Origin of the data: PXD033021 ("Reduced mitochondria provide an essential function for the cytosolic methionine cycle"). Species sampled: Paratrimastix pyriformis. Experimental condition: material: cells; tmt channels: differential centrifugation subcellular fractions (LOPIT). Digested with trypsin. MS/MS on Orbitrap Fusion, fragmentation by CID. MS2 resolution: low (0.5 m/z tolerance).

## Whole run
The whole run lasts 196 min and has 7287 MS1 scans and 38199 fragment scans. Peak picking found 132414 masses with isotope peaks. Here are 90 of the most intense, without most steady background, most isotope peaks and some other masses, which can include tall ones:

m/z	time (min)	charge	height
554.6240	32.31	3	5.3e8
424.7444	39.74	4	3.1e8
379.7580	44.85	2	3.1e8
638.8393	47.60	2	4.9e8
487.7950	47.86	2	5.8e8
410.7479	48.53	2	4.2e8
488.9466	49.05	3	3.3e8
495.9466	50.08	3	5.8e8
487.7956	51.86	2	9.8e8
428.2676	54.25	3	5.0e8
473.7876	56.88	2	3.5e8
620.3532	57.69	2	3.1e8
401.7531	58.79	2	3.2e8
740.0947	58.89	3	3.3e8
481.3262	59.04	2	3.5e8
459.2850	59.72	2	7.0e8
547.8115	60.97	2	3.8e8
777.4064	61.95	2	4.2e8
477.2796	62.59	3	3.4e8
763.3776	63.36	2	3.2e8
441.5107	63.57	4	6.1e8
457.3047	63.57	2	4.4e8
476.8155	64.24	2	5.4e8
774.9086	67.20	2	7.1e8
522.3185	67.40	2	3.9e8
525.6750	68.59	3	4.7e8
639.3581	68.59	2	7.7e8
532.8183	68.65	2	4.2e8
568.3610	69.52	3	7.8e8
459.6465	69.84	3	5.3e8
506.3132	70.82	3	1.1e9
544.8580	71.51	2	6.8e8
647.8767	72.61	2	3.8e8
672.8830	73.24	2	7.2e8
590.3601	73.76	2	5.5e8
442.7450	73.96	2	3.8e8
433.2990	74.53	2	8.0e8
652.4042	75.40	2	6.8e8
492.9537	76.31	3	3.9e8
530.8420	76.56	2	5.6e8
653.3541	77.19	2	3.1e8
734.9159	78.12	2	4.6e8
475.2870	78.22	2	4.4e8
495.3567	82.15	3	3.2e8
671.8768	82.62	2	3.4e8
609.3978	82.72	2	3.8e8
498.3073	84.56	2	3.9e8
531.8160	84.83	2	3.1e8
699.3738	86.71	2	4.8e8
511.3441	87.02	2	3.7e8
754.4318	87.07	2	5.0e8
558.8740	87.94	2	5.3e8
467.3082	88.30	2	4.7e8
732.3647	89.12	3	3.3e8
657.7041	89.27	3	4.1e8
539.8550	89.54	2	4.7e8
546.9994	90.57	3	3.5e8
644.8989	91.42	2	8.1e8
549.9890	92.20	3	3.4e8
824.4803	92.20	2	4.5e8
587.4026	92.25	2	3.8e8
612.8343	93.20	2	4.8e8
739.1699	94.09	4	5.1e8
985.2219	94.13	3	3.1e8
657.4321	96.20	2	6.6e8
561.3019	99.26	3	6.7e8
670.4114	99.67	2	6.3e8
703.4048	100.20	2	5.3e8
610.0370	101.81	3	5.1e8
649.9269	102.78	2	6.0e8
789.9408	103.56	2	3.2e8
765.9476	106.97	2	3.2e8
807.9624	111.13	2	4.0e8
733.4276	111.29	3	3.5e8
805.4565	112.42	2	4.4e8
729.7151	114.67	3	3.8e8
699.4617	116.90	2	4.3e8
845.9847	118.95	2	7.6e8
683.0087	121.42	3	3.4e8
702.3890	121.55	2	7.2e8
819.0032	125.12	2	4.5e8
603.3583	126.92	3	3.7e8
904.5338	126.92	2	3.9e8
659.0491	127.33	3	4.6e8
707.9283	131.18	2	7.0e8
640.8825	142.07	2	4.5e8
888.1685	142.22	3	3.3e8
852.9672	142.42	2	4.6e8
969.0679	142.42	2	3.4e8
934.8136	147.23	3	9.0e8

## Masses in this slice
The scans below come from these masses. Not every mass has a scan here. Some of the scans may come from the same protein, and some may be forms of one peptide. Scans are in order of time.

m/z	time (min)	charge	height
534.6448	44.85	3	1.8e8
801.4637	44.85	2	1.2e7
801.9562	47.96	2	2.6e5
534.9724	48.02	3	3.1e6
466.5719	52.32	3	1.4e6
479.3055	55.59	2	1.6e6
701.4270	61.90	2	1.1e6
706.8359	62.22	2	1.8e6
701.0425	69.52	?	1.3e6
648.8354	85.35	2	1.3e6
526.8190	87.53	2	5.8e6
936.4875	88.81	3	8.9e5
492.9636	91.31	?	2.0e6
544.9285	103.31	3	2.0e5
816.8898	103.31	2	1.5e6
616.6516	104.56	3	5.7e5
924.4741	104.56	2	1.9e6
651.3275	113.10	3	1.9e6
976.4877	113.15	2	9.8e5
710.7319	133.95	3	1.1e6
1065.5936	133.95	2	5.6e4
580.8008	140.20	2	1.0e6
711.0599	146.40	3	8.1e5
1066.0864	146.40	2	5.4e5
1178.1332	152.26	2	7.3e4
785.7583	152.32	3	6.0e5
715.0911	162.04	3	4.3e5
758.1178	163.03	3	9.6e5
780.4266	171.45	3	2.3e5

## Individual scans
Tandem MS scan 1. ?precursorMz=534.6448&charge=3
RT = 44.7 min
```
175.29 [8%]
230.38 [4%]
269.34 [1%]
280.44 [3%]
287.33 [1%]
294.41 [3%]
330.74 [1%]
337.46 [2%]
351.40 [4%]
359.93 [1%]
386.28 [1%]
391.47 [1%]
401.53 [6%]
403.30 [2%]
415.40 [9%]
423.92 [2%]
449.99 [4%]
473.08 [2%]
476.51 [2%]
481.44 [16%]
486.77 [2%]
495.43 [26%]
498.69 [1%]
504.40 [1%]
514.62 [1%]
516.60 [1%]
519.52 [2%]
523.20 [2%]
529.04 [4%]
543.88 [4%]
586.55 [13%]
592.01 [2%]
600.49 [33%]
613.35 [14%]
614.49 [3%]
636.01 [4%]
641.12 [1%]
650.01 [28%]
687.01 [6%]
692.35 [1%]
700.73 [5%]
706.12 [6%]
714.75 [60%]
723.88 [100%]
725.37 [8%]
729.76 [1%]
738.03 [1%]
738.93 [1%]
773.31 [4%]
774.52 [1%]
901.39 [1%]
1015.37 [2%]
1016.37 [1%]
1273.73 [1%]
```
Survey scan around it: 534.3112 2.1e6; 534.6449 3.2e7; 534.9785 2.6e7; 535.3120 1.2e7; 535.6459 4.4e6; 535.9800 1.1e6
Explained peaks:
y1 +R 175.29
y5 613.35
y6 +C[Carbamidomethyl] 773.31
y8 +NQ 1015.37
b1 2+ +[TMT6plex]-K[TMT6plex] 294.41
b2 2+ +N 351.40
b3 2+ +Q 415.40
b4 2+ +C[Carbamidomethyl] 495.43
b5 2+ +P 543.88
b6 2+ +I 600.49
b7 2+ +V 650.01
b8 2+ +E 714.75
y5 M+1 614.49
y8 M+1 1016.37
Potential peptides:
1. [TMT6plex]-K[TMT6plex]NQC[Carbamidomethyl]PIVER	99%

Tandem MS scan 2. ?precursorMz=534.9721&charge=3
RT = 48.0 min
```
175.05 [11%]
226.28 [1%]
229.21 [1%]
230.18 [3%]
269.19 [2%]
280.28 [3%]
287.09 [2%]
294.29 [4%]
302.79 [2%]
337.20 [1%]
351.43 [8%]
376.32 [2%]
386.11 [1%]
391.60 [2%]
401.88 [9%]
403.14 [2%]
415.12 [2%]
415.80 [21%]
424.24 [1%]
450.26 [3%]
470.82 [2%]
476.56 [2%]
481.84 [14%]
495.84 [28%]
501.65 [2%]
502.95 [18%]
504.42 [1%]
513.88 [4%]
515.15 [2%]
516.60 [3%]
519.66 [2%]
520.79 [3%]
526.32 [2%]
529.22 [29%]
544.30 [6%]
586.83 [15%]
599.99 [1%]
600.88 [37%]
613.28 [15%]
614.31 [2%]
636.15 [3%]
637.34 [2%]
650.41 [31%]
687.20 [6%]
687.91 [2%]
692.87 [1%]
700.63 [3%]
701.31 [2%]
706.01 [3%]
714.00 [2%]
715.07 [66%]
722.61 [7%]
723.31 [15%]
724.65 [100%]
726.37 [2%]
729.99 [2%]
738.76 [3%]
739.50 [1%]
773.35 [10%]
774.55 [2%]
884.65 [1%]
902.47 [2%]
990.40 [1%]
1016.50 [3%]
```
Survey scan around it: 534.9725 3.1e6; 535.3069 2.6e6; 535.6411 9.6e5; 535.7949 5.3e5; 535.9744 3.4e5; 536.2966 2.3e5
Compared with scan 1, the neutral mass is about 0.98 Da heavier. Recurring here: scan 1's b4 2+, b5 2+, b6 2+, b7 2+, b8 2+, y1, y5 and y6.
Explained peaks:
y1 +R 175.05
y3 +VE 403.14
y5 +PI 613.28
y6 +C[Carbamidomethyl] 773.35
y8 +NQ[Deamidated] 1016.50
b1 2+ +[TMT6plex]-K[TMT6plex] 294.29
b2 2+ +N 351.43
b3 2+ +Q[Deamidated] 415.80
b4 2+ +C[Carbamidomethyl] 495.84
b5 2+ +P 544.30
b6 2+ +I 600.88
b7 2+ +V 650.41
b8 2+ +E 715.07
b8-H2O 2+ 706.01
parent-H2O 3+ 529.22
y5 M+1 614.31
Potential peptides:
1. [TMT6plex]-K[TMT6plex]NQ[Deamidated]C[Carbamidomethyl]PIVER	95%
2. [TMT6plex]-K[TMT6plex]N[Deamidated]QC[Carbamidomethyl]PIVER	5%
The site of the modification is ambiguous.

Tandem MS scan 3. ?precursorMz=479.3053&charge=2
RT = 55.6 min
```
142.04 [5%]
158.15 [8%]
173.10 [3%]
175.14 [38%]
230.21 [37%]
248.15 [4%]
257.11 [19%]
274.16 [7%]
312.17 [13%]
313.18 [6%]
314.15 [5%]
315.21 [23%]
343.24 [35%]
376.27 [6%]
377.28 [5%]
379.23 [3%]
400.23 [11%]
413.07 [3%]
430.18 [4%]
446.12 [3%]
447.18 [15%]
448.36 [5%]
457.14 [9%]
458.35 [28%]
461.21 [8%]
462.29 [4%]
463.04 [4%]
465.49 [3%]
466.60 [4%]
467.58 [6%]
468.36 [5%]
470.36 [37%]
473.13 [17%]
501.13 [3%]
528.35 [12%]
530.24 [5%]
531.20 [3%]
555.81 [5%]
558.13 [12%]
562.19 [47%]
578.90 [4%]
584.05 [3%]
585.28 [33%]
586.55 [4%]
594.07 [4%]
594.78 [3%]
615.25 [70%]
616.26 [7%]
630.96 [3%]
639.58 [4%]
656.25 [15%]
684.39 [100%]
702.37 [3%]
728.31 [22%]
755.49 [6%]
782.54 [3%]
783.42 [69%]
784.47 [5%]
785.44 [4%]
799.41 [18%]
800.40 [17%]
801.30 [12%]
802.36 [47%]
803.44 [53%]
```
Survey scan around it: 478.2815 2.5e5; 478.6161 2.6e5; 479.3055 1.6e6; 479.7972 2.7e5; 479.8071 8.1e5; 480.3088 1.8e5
Explained peaks:
y1 +R 175.14
y2 +V 274.16
y4 +GV 430.18
y7 +GGA 615.25
b1 +[TMT6plex]-I 343.24
b2 +G 400.23
b3 +G 457.14
b4 +A 528.35
b5 +G 585.28
b6 +V 684.39
b7 +V 783.42
y1-NH3 158.15
y2-NH3 257.11
a1 315.21
a7 755.49
parent-H2O 2+ 470.36
y7 M+1 616.26
b7 M+1 784.47
Potential peptides:
1. [TMT6plex]-IGGAGVVR	99%

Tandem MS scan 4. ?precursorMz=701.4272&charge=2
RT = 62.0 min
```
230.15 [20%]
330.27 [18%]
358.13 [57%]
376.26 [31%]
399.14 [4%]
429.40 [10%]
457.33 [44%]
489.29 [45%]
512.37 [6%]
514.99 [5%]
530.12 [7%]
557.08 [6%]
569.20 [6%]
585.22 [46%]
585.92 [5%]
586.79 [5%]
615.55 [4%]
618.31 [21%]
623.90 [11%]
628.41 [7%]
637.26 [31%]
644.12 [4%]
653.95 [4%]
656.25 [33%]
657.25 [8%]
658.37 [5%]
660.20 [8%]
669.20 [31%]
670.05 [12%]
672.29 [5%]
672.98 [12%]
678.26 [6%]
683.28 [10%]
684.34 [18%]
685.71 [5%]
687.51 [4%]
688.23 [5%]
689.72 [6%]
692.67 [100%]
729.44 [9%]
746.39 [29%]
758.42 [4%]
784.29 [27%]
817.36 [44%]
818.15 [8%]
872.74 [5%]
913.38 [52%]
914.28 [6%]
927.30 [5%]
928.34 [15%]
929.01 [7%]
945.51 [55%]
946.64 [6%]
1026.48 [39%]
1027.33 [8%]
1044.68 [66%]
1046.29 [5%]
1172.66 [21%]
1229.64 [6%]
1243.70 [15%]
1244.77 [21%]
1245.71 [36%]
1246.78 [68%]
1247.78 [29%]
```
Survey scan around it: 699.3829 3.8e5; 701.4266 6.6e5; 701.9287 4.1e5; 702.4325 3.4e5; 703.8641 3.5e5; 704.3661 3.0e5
Explained peaks:
y1 +K[TMT6plex] 376.26
y2 +L 489.29
y3 +E 618.31
y4 +Q 746.39
y5 +A 817.36
y6 +Q 945.51
y7 +V 1044.68
b1 +[TMT6plex]-Q 358.13
b2 +V 457.33
b3 +Q 585.22
b4 +A 656.25
b5 +Q 784.29
b6 +E 913.38
b7 +L 1026.48
y4-NH3 729.44
y6-NH3 928.34
a1 330.27
parent-H2O 2+ 692.67
b4 M+1 657.25
b6 M+1 914.28
y6 M+1 946.64
b7 M+1 1027.33
Potential peptides:
1. [TMT6plex]-QVQAQELK[TMT6plex]	99%

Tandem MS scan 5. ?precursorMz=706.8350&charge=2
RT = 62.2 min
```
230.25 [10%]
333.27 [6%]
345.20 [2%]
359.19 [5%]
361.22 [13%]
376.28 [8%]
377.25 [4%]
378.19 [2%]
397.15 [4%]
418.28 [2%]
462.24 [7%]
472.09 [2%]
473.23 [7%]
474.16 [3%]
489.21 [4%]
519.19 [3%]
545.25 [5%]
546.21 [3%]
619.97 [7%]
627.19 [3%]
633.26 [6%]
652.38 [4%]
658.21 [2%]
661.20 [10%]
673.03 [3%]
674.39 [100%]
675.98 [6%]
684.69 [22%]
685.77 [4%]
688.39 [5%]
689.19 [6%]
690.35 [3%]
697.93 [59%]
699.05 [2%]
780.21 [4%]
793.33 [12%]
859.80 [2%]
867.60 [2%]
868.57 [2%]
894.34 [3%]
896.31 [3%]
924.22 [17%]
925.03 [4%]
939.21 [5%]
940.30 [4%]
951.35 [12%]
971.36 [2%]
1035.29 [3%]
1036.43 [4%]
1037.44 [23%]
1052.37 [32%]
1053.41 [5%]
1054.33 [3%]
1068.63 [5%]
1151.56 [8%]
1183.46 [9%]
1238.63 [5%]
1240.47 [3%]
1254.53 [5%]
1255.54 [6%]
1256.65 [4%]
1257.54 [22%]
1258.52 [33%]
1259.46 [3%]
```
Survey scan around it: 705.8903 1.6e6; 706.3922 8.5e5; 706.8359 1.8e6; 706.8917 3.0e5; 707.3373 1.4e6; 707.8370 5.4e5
Explained peaks:
y3 +NSR 376.28
y4 +L 489.21
y7 +NC[Carbamidomethyl]M 894.34
y8 +G 951.35
y9 +T 1052.37
b1 +[TMT6plex]-M 361.22
b2 +T 462.24
b3 +G 519.19
b4 +N 633.26
b5 +C[Carbamidomethyl] 793.33
b6 +M 924.22
b7 +L 1037.44
b8 +N 1151.56
b9 +S 1238.63
y3-NH3 359.19
a1 333.27
parent-H2O 2+ 697.93
b6 M+1 925.03
y9 M+1 1053.41
Potential peptides:
1. [TMT6plex]-MTGNC[Carbamidomethyl]MLNSR	99%

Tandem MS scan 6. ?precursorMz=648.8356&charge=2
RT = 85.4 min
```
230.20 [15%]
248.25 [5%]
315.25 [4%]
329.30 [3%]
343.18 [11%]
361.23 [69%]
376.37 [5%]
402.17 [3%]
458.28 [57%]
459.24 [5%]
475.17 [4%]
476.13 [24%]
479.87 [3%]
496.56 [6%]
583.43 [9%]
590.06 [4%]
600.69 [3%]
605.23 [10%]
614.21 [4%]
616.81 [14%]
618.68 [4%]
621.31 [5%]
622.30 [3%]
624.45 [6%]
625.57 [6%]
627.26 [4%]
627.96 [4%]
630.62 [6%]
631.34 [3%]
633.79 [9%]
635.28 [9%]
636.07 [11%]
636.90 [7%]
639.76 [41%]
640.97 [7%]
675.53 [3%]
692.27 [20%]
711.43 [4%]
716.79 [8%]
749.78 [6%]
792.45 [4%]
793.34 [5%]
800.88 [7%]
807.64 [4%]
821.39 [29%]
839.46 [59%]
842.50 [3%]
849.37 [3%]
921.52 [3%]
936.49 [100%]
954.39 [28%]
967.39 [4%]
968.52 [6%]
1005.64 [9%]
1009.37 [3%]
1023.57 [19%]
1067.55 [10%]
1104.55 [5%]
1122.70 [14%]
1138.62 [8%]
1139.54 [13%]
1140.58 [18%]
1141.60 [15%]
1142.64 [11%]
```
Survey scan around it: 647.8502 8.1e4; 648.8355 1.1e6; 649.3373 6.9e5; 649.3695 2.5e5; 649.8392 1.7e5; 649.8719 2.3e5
Explained peaks:
y3 +SVR 361.23
y4 +D 476.13
y7 +FSE 839.46
y8 +D 954.39
b1 +[TMT6plex]-I 343.18
b2 +D 458.28
b5 +FSE 821.39
b6 +D 936.49
b7 +S 1023.57
b8 +V 1122.70
b7-H2O 1005.64
b8-H2O 1104.55
a1 315.25
y5 or b3 605.23
y6 or b4 692.27
parent-H2O 2+ 639.76
Potential peptides:
1. [TMT6plex]-IDFSEDSVR	99%

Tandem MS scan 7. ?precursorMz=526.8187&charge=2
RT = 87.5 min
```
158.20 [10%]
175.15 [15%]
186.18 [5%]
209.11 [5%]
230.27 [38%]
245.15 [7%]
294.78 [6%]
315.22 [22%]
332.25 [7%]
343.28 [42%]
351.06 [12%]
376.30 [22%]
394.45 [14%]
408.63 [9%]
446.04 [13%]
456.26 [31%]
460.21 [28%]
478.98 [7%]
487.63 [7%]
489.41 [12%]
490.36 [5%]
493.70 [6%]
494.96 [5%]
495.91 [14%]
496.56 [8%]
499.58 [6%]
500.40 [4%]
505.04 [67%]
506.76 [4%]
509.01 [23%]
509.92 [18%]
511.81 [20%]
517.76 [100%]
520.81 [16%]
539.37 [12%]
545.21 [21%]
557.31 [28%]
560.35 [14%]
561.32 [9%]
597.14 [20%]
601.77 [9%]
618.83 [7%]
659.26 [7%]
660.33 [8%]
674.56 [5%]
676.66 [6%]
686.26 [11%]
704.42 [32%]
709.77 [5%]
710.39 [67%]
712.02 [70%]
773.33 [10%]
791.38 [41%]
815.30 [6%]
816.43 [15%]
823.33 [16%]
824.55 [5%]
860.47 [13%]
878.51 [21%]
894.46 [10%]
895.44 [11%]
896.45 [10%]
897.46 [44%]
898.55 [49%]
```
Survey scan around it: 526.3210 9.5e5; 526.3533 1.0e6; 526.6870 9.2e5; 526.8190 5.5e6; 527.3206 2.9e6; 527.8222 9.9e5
Explained peaks:
y1 +R 175.15
y5 597.14
y6 +L 710.39
b1 +[TMT6plex]-I 343.28
b2 +L 456.26
b3 +T 557.31
b4 +F 704.42
b5 +S 791.38
b6 +S 878.51
y2-NH3 245.15
y3-NH3 332.25
b3-H2O 539.37
b5-H2O 773.33
b6-H2O 860.47
a1 315.22
parent-H2O 2+ 517.76
Potential peptides:
1. [TMT6plex]-ILTFSSR	99%

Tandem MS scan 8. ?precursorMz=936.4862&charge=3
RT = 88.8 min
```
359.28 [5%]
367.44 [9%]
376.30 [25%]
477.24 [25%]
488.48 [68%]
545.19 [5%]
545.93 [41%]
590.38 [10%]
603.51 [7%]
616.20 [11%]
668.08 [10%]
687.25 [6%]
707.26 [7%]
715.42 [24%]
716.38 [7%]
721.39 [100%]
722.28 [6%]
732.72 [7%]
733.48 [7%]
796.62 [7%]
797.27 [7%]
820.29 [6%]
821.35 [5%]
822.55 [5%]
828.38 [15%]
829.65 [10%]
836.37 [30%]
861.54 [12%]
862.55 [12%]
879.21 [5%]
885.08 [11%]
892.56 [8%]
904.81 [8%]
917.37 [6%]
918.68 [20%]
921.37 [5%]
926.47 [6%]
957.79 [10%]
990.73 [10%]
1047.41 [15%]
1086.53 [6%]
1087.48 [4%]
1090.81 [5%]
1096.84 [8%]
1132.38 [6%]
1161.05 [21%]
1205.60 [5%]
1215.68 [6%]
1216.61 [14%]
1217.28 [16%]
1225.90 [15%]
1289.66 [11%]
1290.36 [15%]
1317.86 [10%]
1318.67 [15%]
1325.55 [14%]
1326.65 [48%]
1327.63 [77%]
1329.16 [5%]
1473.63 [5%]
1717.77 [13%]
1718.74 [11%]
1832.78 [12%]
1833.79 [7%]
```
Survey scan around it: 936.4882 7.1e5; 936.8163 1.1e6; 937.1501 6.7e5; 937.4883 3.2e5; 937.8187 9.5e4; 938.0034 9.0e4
Explained peaks:
y1 +K[TMT6plex] 376.30
y2 +K[TMT6plex] 733.48
y2 2+ 367.44
y3 +E 862.55
y4 2+ +I 488.48
y5 +D 1090.81
y5 2+ 545.93
y6 +D 1205.60
y6 2+ 603.51
y7 2+ +E 668.08
y8 2+ +E 732.72
y9 2+ +E 797.27
y10 2+ +E 861.54
y12 2+ +EE 990.73
y13 2+ +L 1047.41
y14 2+ +V 1096.84
y15 2+ +A 1132.38
y16 2+ +G 1161.05
b3 +[TMT6plex]-EEG 545.19
b4 +A 616.20
b5 +V 715.42
b6 +L 828.38
b8 +EE 1086.53
b9 +E 1215.68
b11 +EE 1473.63
b13 +ED 1717.77
b14 +D 1832.78
b10-H2O 1326.65
b5 M+1 716.38
b8 M+1 1087.48
b13 M+1 1718.74
b14 M+1 1833.79
Potential peptides:
1. [TMT6plex]-EEGAVLEEEEEEDDIEK[TMT6plex]K[TMT6plex]	99%

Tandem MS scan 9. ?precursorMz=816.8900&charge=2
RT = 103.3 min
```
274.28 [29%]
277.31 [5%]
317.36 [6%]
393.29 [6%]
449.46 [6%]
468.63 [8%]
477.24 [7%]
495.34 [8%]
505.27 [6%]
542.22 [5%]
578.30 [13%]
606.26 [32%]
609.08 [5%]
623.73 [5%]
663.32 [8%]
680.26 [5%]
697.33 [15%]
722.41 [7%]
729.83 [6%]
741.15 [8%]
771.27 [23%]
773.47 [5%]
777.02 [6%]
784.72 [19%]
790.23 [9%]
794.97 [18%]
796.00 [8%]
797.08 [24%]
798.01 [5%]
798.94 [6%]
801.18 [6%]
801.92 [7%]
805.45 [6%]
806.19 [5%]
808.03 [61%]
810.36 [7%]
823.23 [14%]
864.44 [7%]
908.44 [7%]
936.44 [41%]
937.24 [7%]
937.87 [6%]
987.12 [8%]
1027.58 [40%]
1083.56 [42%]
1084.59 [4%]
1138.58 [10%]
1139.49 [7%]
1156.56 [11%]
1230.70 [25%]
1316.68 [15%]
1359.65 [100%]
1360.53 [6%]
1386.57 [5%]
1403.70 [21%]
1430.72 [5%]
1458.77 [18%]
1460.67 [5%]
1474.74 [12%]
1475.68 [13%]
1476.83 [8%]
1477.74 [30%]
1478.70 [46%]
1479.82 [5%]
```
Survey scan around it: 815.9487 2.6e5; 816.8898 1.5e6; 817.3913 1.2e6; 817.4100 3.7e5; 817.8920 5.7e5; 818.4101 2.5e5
Explained peaks:
y2 +VR 274.28
y5 +FFE 697.33
y8 +GC[Carbamidomethyl]I 1027.58
y9 +E 1156.56
y10 +C[Carbamidomethyl] 1316.68
b1 +[TMT6plex]-S 317.36
b2 +C[Carbamidomethyl] 477.24
b3 +E 606.26
b4 +G 663.32
b6 +C[Carbamidomethyl]I 936.44
b7 +F 1083.56
b8 +F 1230.70
b9 +E 1359.65
b10 +V 1458.77
y8-H2O 2+ 505.27
y9-H2O 1138.58
b5-H2O 805.45
a3 578.30
a6 908.44
a10 1430.72
parent-H2O 2+ 808.03
b7 M+1 1084.59
b9 M+1 1360.53
Potential peptides:
1. [TMT6plex]-SC[Carbamidomethyl]EGC[Carbamidomethyl]IFFEVR	99%

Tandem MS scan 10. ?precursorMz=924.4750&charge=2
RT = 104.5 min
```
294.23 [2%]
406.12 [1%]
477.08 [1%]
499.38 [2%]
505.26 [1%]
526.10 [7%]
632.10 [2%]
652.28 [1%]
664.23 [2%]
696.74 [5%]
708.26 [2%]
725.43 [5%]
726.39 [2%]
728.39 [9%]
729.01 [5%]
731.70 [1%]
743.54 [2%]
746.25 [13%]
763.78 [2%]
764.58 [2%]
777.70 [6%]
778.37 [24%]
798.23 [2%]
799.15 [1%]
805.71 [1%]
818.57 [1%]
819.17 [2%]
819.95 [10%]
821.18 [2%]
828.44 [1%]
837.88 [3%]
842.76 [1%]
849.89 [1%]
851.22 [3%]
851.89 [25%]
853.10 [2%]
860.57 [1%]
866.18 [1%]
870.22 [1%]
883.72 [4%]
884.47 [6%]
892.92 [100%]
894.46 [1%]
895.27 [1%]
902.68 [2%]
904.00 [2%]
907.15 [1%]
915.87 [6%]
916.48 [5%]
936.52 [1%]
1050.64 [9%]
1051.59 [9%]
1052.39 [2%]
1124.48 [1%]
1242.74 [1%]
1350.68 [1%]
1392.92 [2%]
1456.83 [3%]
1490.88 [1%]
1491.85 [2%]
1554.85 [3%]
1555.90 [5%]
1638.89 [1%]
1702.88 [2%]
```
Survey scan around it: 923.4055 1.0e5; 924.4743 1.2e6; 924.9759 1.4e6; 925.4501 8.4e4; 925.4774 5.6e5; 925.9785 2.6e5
Explained peaks:
y2 +FQ 294.23
y6 798.23
b2 +[TMT6plex]-LR 499.38
b4 +PE 725.43
b7 +PLD 1050.64
b7 2+ 526.10
b10 2+ +M[Oxidation]EE 728.39
b11 +V 1554.85
b11 2+ 778.37
b12 2+ +F 851.89
b4 M+1 726.39
y6 M+1 799.15
Potential peptides:
1. [TMT6plex]-LRPEPLDM[Oxidation]EEVFQ	90%

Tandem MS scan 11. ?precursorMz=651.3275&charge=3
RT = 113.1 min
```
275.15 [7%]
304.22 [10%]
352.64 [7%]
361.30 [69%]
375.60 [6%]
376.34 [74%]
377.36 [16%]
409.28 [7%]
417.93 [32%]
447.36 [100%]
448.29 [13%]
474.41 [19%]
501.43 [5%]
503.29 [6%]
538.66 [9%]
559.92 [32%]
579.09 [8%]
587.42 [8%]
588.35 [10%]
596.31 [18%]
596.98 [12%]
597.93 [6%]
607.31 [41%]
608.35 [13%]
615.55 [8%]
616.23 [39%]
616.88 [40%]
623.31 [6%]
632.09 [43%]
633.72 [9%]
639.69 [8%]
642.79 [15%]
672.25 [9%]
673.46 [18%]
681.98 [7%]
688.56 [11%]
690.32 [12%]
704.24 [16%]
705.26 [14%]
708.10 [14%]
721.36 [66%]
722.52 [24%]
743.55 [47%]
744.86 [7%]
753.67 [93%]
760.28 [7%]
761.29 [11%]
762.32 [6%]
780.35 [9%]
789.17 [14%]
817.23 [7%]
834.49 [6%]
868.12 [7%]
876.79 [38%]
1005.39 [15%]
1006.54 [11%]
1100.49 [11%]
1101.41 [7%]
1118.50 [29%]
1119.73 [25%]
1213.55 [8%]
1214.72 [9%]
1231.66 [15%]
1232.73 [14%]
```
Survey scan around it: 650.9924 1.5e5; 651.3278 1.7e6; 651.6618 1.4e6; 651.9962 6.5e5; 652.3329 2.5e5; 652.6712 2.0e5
Explained peaks:
y1 +K[TMT6plex] 376.34
y2 +A 447.36
y3 +C[Carbamidomethyl] 607.31
y3 2+ 304.22
y4 +N 721.36
y4 2+ 361.30
y5 +I 834.49
y5 2+ 417.93
y6 2+ +L 474.41
y7 2+ +E 538.66
y8 2+ +D 596.31
y9 2+ +A 632.09
y10 2+ +L 688.56
y13 2+ +SEC[Carbamidomethyl] 876.79
b6 690.32
b7 +A 761.29
b9 +DE 1005.39
b9 2+ 503.29
b10 +L 1118.50
b10 2+ 559.92
b11 +I 1231.66
b11 2+ 616.23
b12 2+ +N 673.46
b13 2+ +C[Carbamidomethyl] 753.67
b14 2+ +A 789.17
y8-H2O 2+ 587.42
b6-H2O 672.25
b10-H2O 1100.49
b11-H2O 1213.55
y1 M+1 377.36
y2 M+1 448.29
y3 M+1 608.35
y4 M+1 722.52
b7 M+1 762.32
b9 M+1 1006.54
b10-H2O M+1 1101.41
b11 M+1 1232.73
Potential peptides:
1. TVSEC[Carbamidomethyl]LADELINC[Carbamidomethyl]AK[TMT6plex]	99%

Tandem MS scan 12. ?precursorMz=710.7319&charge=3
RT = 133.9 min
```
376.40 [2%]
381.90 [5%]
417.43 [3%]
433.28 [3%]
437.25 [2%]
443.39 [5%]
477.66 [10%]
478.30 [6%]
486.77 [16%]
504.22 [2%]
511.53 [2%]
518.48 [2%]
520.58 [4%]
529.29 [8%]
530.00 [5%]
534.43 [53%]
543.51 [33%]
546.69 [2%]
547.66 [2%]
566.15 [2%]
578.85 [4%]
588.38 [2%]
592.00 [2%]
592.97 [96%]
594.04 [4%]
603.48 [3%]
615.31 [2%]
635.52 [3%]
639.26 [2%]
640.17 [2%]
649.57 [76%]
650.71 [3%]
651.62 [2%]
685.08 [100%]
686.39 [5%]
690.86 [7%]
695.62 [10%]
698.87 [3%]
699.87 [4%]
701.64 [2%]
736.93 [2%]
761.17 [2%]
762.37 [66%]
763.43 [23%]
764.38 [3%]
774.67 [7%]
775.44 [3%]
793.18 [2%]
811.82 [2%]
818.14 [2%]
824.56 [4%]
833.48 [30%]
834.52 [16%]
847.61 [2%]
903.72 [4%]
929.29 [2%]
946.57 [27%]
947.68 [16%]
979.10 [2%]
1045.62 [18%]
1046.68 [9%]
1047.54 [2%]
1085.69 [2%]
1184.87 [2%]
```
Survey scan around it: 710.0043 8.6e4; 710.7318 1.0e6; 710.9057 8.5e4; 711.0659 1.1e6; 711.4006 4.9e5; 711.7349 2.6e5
Explained peaks:
y6 762.37
y6 2+ 381.90
y7 +A 833.48
y7 2+ 417.43
y8 +I 946.57
y9 +V 1045.62
b5 2+ 443.39
b6 2+ +S 486.77
b7 2+ +I 543.51
b8 2+ +V 592.97
b9 2+ +I 649.57
b10 2+ +A 685.08
y6 M+1 763.43
y7 M+1 834.52
y8 M+1 947.68
y9 M+1 1046.68
Potential peptides:
1. [TMT6plex]-FHELESIVIAPVEYVR	99%

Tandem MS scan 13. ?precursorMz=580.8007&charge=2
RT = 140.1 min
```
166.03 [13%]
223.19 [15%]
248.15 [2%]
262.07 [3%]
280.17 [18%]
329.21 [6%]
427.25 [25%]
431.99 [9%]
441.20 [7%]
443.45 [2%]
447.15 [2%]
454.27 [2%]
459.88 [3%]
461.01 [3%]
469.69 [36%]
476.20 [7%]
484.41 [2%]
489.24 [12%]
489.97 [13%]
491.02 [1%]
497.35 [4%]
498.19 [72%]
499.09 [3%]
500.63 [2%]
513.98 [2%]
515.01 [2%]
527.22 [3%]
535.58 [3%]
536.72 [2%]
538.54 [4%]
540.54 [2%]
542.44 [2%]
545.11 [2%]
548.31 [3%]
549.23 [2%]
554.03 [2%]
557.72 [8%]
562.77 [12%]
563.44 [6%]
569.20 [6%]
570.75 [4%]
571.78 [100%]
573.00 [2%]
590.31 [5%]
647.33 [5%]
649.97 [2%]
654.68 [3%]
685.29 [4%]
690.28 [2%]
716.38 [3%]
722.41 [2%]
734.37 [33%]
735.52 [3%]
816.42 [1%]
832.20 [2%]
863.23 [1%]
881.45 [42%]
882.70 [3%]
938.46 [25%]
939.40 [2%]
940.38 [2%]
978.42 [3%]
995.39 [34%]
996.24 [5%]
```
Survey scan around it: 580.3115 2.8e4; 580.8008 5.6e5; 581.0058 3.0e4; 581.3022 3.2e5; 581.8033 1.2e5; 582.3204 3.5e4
Explained peaks:
y1 +F 166.03
y2 +G 223.19
y3 +G 280.17
y4 +F 427.25
y7 +NGS 685.29
b1 +[TMT6plex]-V 329.21
b2 +F 476.20
b3 +N 590.31
b4 +G 647.33
b5 +S 734.37
b6 +F 881.45
b7 +G 938.46
b8 +G 995.39
y3-H2O 262.07
b5-H2O 716.38
b8-NH3 978.42
parent-H2O 2+ 571.78
b5 M+1 735.52
b7 M+1 939.40
b8 M+1 996.24
Potential peptides:
1. [TMT6plex]-VFNGSFGGF	99%

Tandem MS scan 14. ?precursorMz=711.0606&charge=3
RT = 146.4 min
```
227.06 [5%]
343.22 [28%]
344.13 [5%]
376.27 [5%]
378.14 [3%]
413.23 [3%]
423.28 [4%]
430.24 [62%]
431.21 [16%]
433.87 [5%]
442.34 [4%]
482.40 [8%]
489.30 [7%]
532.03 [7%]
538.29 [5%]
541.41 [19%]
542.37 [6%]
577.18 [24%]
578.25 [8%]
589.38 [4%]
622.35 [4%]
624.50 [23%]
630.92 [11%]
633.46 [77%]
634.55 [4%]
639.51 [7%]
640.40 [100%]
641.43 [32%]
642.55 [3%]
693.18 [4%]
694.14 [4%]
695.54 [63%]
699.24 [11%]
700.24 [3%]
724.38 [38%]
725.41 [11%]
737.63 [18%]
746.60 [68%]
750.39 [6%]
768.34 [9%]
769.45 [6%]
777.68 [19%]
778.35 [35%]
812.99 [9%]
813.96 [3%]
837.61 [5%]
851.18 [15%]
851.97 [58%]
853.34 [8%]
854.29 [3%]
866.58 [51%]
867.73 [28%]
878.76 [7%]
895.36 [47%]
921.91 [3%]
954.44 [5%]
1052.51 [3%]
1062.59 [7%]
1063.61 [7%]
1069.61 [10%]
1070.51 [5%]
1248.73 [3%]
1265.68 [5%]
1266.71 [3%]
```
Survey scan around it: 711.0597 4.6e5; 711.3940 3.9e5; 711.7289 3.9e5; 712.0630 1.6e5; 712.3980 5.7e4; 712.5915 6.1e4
Explained peaks:
y4 430.24
y5 +F 577.18
y6 +F 724.38
y7 +E 853.34
y8 +T 954.44
y9 +D 1069.61
y11 +PV 1265.68
y11 2+ 633.46
y13 2+ +PE 746.60
b2 +[TMT6plex]-LV 442.34
b3 +V 541.41
b6 +VPE 866.58
b7 2+ +P 482.40
b8 +V 1062.59
b8 2+ 532.03
b9 2+ +D 589.38
b12 2+ +TEF 778.35
y4-NH3 413.23
y9-NH3 1052.51
y11-H2O 2+ 624.50
b10-H2O 2+ 630.92
b11-H2O 2+ 695.54
y3 or b1 343.22
b5 or y13-H2O 2+ 737.63
y16 2+ or b14 2+ 895.36
y4 M+1 431.21
b3 M+1 542.37
y5 M+1 578.25
y6 M+1 725.41
y7 M+1 854.29
b6 M+1 867.73
y9 M+1 1070.51
y11 M+1 1266.71
Potential peptides:
1. [TMT6plex]-LVVVPEPVDTEFFSPAR	99%

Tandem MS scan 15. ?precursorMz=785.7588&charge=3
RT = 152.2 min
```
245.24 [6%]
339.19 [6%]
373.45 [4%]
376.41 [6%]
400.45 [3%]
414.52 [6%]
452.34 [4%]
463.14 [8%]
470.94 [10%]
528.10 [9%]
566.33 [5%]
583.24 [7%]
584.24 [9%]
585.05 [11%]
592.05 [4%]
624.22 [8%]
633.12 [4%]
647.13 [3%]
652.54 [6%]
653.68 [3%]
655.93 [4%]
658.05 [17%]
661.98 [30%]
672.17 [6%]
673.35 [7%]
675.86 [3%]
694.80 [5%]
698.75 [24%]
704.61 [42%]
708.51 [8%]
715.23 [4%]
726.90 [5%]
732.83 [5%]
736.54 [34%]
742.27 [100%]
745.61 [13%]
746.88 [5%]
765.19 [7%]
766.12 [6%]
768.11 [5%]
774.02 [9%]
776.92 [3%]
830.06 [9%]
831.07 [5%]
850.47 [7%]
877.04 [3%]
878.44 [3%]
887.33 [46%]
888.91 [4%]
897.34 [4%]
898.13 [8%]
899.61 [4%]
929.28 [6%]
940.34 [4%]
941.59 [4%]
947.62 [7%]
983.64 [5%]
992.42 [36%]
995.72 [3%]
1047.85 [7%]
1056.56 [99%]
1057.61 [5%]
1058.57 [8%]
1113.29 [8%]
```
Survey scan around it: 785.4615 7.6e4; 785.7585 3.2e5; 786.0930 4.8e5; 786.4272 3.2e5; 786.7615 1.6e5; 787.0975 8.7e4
Explained peaks:
y2 +IL 245.24
y5 +PIQ 583.24
b6 2+ 470.94
b7 2+ +N 528.10
b8 2+ +L 584.24
b9 2+ +M[Oxidation] 658.05
b12 2+ +TDQ 830.06
b13 2+ +N 887.33
b15 2+ +PI 992.42
y5-NH3 566.33
a1 339.19
Potential peptides:
1. [TMT6plex]-HAFEIINLM[Oxidation]TDQNPIQIL	98%

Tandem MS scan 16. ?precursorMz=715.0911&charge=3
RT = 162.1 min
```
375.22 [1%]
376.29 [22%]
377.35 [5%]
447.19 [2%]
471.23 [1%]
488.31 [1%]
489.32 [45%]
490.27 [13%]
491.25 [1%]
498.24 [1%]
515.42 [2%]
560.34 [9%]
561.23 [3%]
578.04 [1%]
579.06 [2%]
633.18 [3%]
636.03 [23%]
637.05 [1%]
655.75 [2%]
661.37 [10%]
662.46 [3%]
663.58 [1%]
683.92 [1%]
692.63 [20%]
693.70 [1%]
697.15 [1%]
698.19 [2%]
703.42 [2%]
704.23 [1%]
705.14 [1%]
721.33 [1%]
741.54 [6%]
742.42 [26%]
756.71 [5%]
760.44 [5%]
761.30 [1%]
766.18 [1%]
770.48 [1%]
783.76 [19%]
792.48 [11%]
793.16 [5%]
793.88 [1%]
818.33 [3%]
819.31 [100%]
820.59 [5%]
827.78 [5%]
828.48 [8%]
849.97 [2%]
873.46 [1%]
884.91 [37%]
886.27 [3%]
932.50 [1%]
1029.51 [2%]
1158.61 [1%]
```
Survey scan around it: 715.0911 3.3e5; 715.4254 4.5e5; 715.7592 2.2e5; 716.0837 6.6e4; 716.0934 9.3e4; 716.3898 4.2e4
Explained peaks:
y1 +K[TMT6plex] 376.29
y2 +I 489.32
y3 +A 560.34
y4 +T 661.37
y5 +V 760.44
b5 819.31
b7 +PI 1029.51
b9 2+ +QI 636.03
b10 2+ +L 692.63
b12 2+ +VT 792.48
b14 2+ +AI 884.91
y12 2+ or b12-H2O 2+ 783.76
y1 M+1 377.35
y2 M+1 490.27
y3 M+1 561.23
y4 M+1 662.46
y5 M+1 761.30
Potential peptides:
1. [TMT6plex]-MTDQNPIQILVTAIK[TMT6plex]	99%

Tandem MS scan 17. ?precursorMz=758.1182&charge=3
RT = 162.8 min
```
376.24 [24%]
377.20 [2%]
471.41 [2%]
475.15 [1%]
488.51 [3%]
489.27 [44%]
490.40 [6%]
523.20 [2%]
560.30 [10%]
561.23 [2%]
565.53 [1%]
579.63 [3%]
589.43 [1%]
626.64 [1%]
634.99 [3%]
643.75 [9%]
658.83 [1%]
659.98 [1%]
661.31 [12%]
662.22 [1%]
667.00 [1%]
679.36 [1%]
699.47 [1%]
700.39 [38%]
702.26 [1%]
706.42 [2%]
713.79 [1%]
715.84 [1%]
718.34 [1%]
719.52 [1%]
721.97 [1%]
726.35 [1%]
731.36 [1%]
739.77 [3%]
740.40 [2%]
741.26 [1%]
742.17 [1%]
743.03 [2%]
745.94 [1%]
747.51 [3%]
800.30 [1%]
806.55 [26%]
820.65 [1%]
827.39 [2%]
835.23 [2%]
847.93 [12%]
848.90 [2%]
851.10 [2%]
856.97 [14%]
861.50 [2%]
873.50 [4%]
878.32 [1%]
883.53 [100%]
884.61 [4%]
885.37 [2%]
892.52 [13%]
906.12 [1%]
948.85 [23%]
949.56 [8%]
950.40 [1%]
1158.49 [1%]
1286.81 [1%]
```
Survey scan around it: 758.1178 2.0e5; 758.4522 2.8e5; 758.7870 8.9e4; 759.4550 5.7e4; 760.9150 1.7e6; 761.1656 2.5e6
Against scan 16, this peptide measures about 129.08 Da heavier. Recurring here: scan 16's y1, y2, y3 and y4. Shifted by that mass, divided by the ion's charge: scan 16's b9 2+ to 700.39 (b10 2+ here), b12 2+ to 856.97 (b13 2+ here).
Explained peaks:
y1 +K[TMT6plex] 376.24
y2 +I 489.27
y3 +A 560.30
y4 +T 661.31
y6 +LV 873.50
b4 706.42
b8 2+ 579.63
b9 2+ +Q 643.75
b10 2+ +I 700.39
b12 2+ +LV 806.55
b13 2+ +T 856.97
b15 2+ +AI 948.85
y2-H2O 471.41
b9-H2O 2+ 634.99
b13-H2O 2+ 847.93
b14-H2O 2+ 883.53
b14 2+ or y14 2+ 892.52
y1 M+1 377.20
y3 M+1 561.23
y4 M+1 662.22
Potential peptides:
1. [TMT6plex]-LM[Oxidation]TDQNPIQILVTAIK[TMT6plex]	99%

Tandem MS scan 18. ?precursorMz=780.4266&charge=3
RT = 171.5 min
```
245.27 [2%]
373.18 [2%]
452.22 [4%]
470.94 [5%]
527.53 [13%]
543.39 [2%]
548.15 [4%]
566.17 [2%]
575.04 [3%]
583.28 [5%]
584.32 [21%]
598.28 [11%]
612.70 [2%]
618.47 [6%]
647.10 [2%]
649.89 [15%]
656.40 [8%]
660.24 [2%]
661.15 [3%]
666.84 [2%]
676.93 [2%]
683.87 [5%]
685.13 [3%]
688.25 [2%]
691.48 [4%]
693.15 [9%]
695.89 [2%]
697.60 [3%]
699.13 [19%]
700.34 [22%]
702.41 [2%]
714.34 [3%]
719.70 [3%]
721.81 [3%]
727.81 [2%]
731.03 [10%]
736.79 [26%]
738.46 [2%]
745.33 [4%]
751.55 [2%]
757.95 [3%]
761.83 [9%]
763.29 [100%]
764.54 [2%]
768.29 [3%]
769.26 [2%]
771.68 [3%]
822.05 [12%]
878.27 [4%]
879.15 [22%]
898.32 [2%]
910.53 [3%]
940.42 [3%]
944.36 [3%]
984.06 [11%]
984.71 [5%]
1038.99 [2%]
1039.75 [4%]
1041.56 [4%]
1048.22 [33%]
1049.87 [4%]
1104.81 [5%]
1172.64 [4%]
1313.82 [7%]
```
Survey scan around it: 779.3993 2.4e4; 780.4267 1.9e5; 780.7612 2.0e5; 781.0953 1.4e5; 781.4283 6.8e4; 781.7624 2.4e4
Against scan 15, the neutral mass is about 16.00 Da lighter. The peaks in common include that scan's b8 2+, y2 and y5. Moved by the same mass, divided by the ion's charge: that scan's b9 2+ to 649.89, b12 2+ to 822.05, b13 2+ to 879.15, b15 2+ to 984.06.
Explained peaks:
y2 +IL 245.27
y3 +Q 373.18
y5 +PI 583.28
y6 +N 697.60
y9 +TDQ 1041.56
y10 +M 1172.64
b4 714.34
b8 2+ 584.32
b9 2+ +M 649.89
b10 2+ +T 700.34
b11 2+ +D 757.95
b12 2+ +Q 822.05
b13 2+ +N 879.15
b15 2+ +PI 984.06
b16 2+ +Q 1048.22
b17 2+ +I 1104.81
Potential peptides:
1. [TMT6plex]-HAFEIINLMTDQNPIQIL	99%

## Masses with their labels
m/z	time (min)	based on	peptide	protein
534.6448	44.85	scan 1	[TMT6plex]-K[TMT6plex]NQC[Carbamidomethyl]PIVER	40S ribosomal protein S5-2 (A0ABQ8UT22)
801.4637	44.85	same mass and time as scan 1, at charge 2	[TMT6plex]-K[TMT6plex]NQC[Carbamidomethyl]PIVER	40S ribosomal protein S5-2 (A0ABQ8UT22)
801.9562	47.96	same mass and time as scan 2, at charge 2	[TMT6plex]-K[TMT6plex]NQ[Deamidated]C[Carbamidomethyl]PIVER (site uncertain)	40S ribosomal protein S5-2 (A0ABQ8UT22)
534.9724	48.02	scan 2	[TMT6plex]-K[TMT6plex]NQ[Deamidated]C[Carbamidomethyl]PIVER (site uncertain)	40S ribosomal protein S5-2 (A0ABQ8UT22)
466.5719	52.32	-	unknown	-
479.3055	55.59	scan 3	[TMT6plex]-IGGAGVVR	40S ribosomal protein S5-2 (A0ABQ8UT22)
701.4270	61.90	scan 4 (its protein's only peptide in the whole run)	[TMT6plex]-QVQAQELK[TMT6plex]	RNA-binding protein msa1 (A0ABQ8UE46) (rests on one peptide)
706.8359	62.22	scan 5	[TMT6plex]-MTGNC[Carbamidomethyl]MLNSR	Ribosome biogenesis protein BRX1 (A0ABQ8USL6)
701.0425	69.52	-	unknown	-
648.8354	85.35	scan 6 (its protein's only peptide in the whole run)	[TMT6plex]-IDFSEDSVR	F-box domain-containing protein (A0ABQ8UQM2) (rests on one peptide)
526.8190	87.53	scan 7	[TMT6plex]-ILTFSSR	Ribosome biogenesis protein BRX1 (A0ABQ8USL6)
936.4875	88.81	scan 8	[TMT6plex]-EEGAVLEEEEEEDDIEK[TMT6plex]K[TMT6plex]	U4/U6 small nuclear ribonucleoprotein PRP31 (A0ABQ8U9I8)
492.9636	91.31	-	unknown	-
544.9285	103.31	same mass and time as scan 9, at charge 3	[TMT6plex]-SC[Carbamidomethyl]EGC[Carbamidomethyl]IFFEVR	Ribosome biogenesis protein BRX1 (A0ABQ8USL6)
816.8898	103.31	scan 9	[TMT6plex]-SC[Carbamidomethyl]EGC[Carbamidomethyl]IFFEVR	Ribosome biogenesis protein BRX1 (A0ABQ8USL6)
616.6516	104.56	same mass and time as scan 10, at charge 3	[TMT6plex]-LRPEPLDM[Oxidation]EEVFQ	Ribosome biogenesis protein BRX1 (A0ABQ8USL6)
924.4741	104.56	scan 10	[TMT6plex]-LRPEPLDM[Oxidation]EEVFQ	Ribosome biogenesis protein BRX1 (A0ABQ8USL6)
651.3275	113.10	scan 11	TVSEC[Carbamidomethyl]LADELINC[Carbamidomethyl]AK[TMT6plex]	40S ribosomal protein S5-2 (A0ABQ8UT22)
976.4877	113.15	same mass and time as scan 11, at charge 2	TVSEC[Carbamidomethyl]LADELINC[Carbamidomethyl]AK[TMT6plex]	40S ribosomal protein S5-2 (A0ABQ8UT22)
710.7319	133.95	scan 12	[TMT6plex]-FHELESIVIAPVEYVR	U4/U6 small nuclear ribonucleoprotein PRP31 (A0ABQ8U9I8)
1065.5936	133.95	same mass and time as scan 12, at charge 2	[TMT6plex]-FHELESIVIAPVEYVR	U4/U6 small nuclear ribonucleoprotein PRP31 (A0ABQ8U9I8)
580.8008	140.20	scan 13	[TMT6plex]-VFNGSFGGF	Ribosome biogenesis protein BRX1 (A0ABQ8USL6)
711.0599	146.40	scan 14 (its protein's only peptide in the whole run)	[TMT6plex]-LVVVPEPVDTEFFSPAR	Glycosyltransferase (A0ABQ8UEB7) (rests on one peptide)
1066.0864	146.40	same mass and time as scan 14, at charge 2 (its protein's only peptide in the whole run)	[TMT6plex]-LVVVPEPVDTEFFSPAR	Glycosyltransferase (A0ABQ8UEB7) (rests on one peptide)
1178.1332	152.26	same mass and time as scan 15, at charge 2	[TMT6plex]-HAFEIINLM[Oxidation]TDQNPIQIL	40S ribosomal protein S5-2 (A0ABQ8UT22)
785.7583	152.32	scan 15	[TMT6plex]-HAFEIINLM[Oxidation]TDQNPIQIL	40S ribosomal protein S5-2 (A0ABQ8UT22)
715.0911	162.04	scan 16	[TMT6plex]-MTDQNPIQILVTAIK[TMT6plex]	40S ribosomal protein S5-2 (A0ABQ8UT22)
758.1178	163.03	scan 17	[TMT6plex]-LM[Oxidation]TDQNPIQILVTAIK[TMT6plex]	40S ribosomal protein S5-2 (A0ABQ8UT22)
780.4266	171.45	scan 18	[TMT6plex]-HAFEIINLMTDQNPIQIL	40S ribosomal protein S5-2 (A0ABQ8UT22)

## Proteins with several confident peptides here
- Scans 1, 2, 3, 11, 15, 16, 17 and 18: 6 peptides of 40S ribosomal protein S5-2 (PAPYR_2054, A0ABQ8UT22). These scans cover residues 52-60, 84-106, 117-124 and 157-171 of its 193 residues.
- Scans 5, 7, 9, 10 and 13: 5 peptides of Ribosome biogenesis protein BRX1 (PAPYR_2940, A0ABQ8USL6). These scans cover residues 9-15, 58-68, 101-110, 205-213 and 278-290 of its 290 residues.
- Scans 8 and 12: 2 peptides of U4/U6 small nuclear ribonucleoprotein PRP31 (PAPYR_12034, A0ABQ8U9I8). These scans cover residues 43-60 and 154-169 of its 446 residues.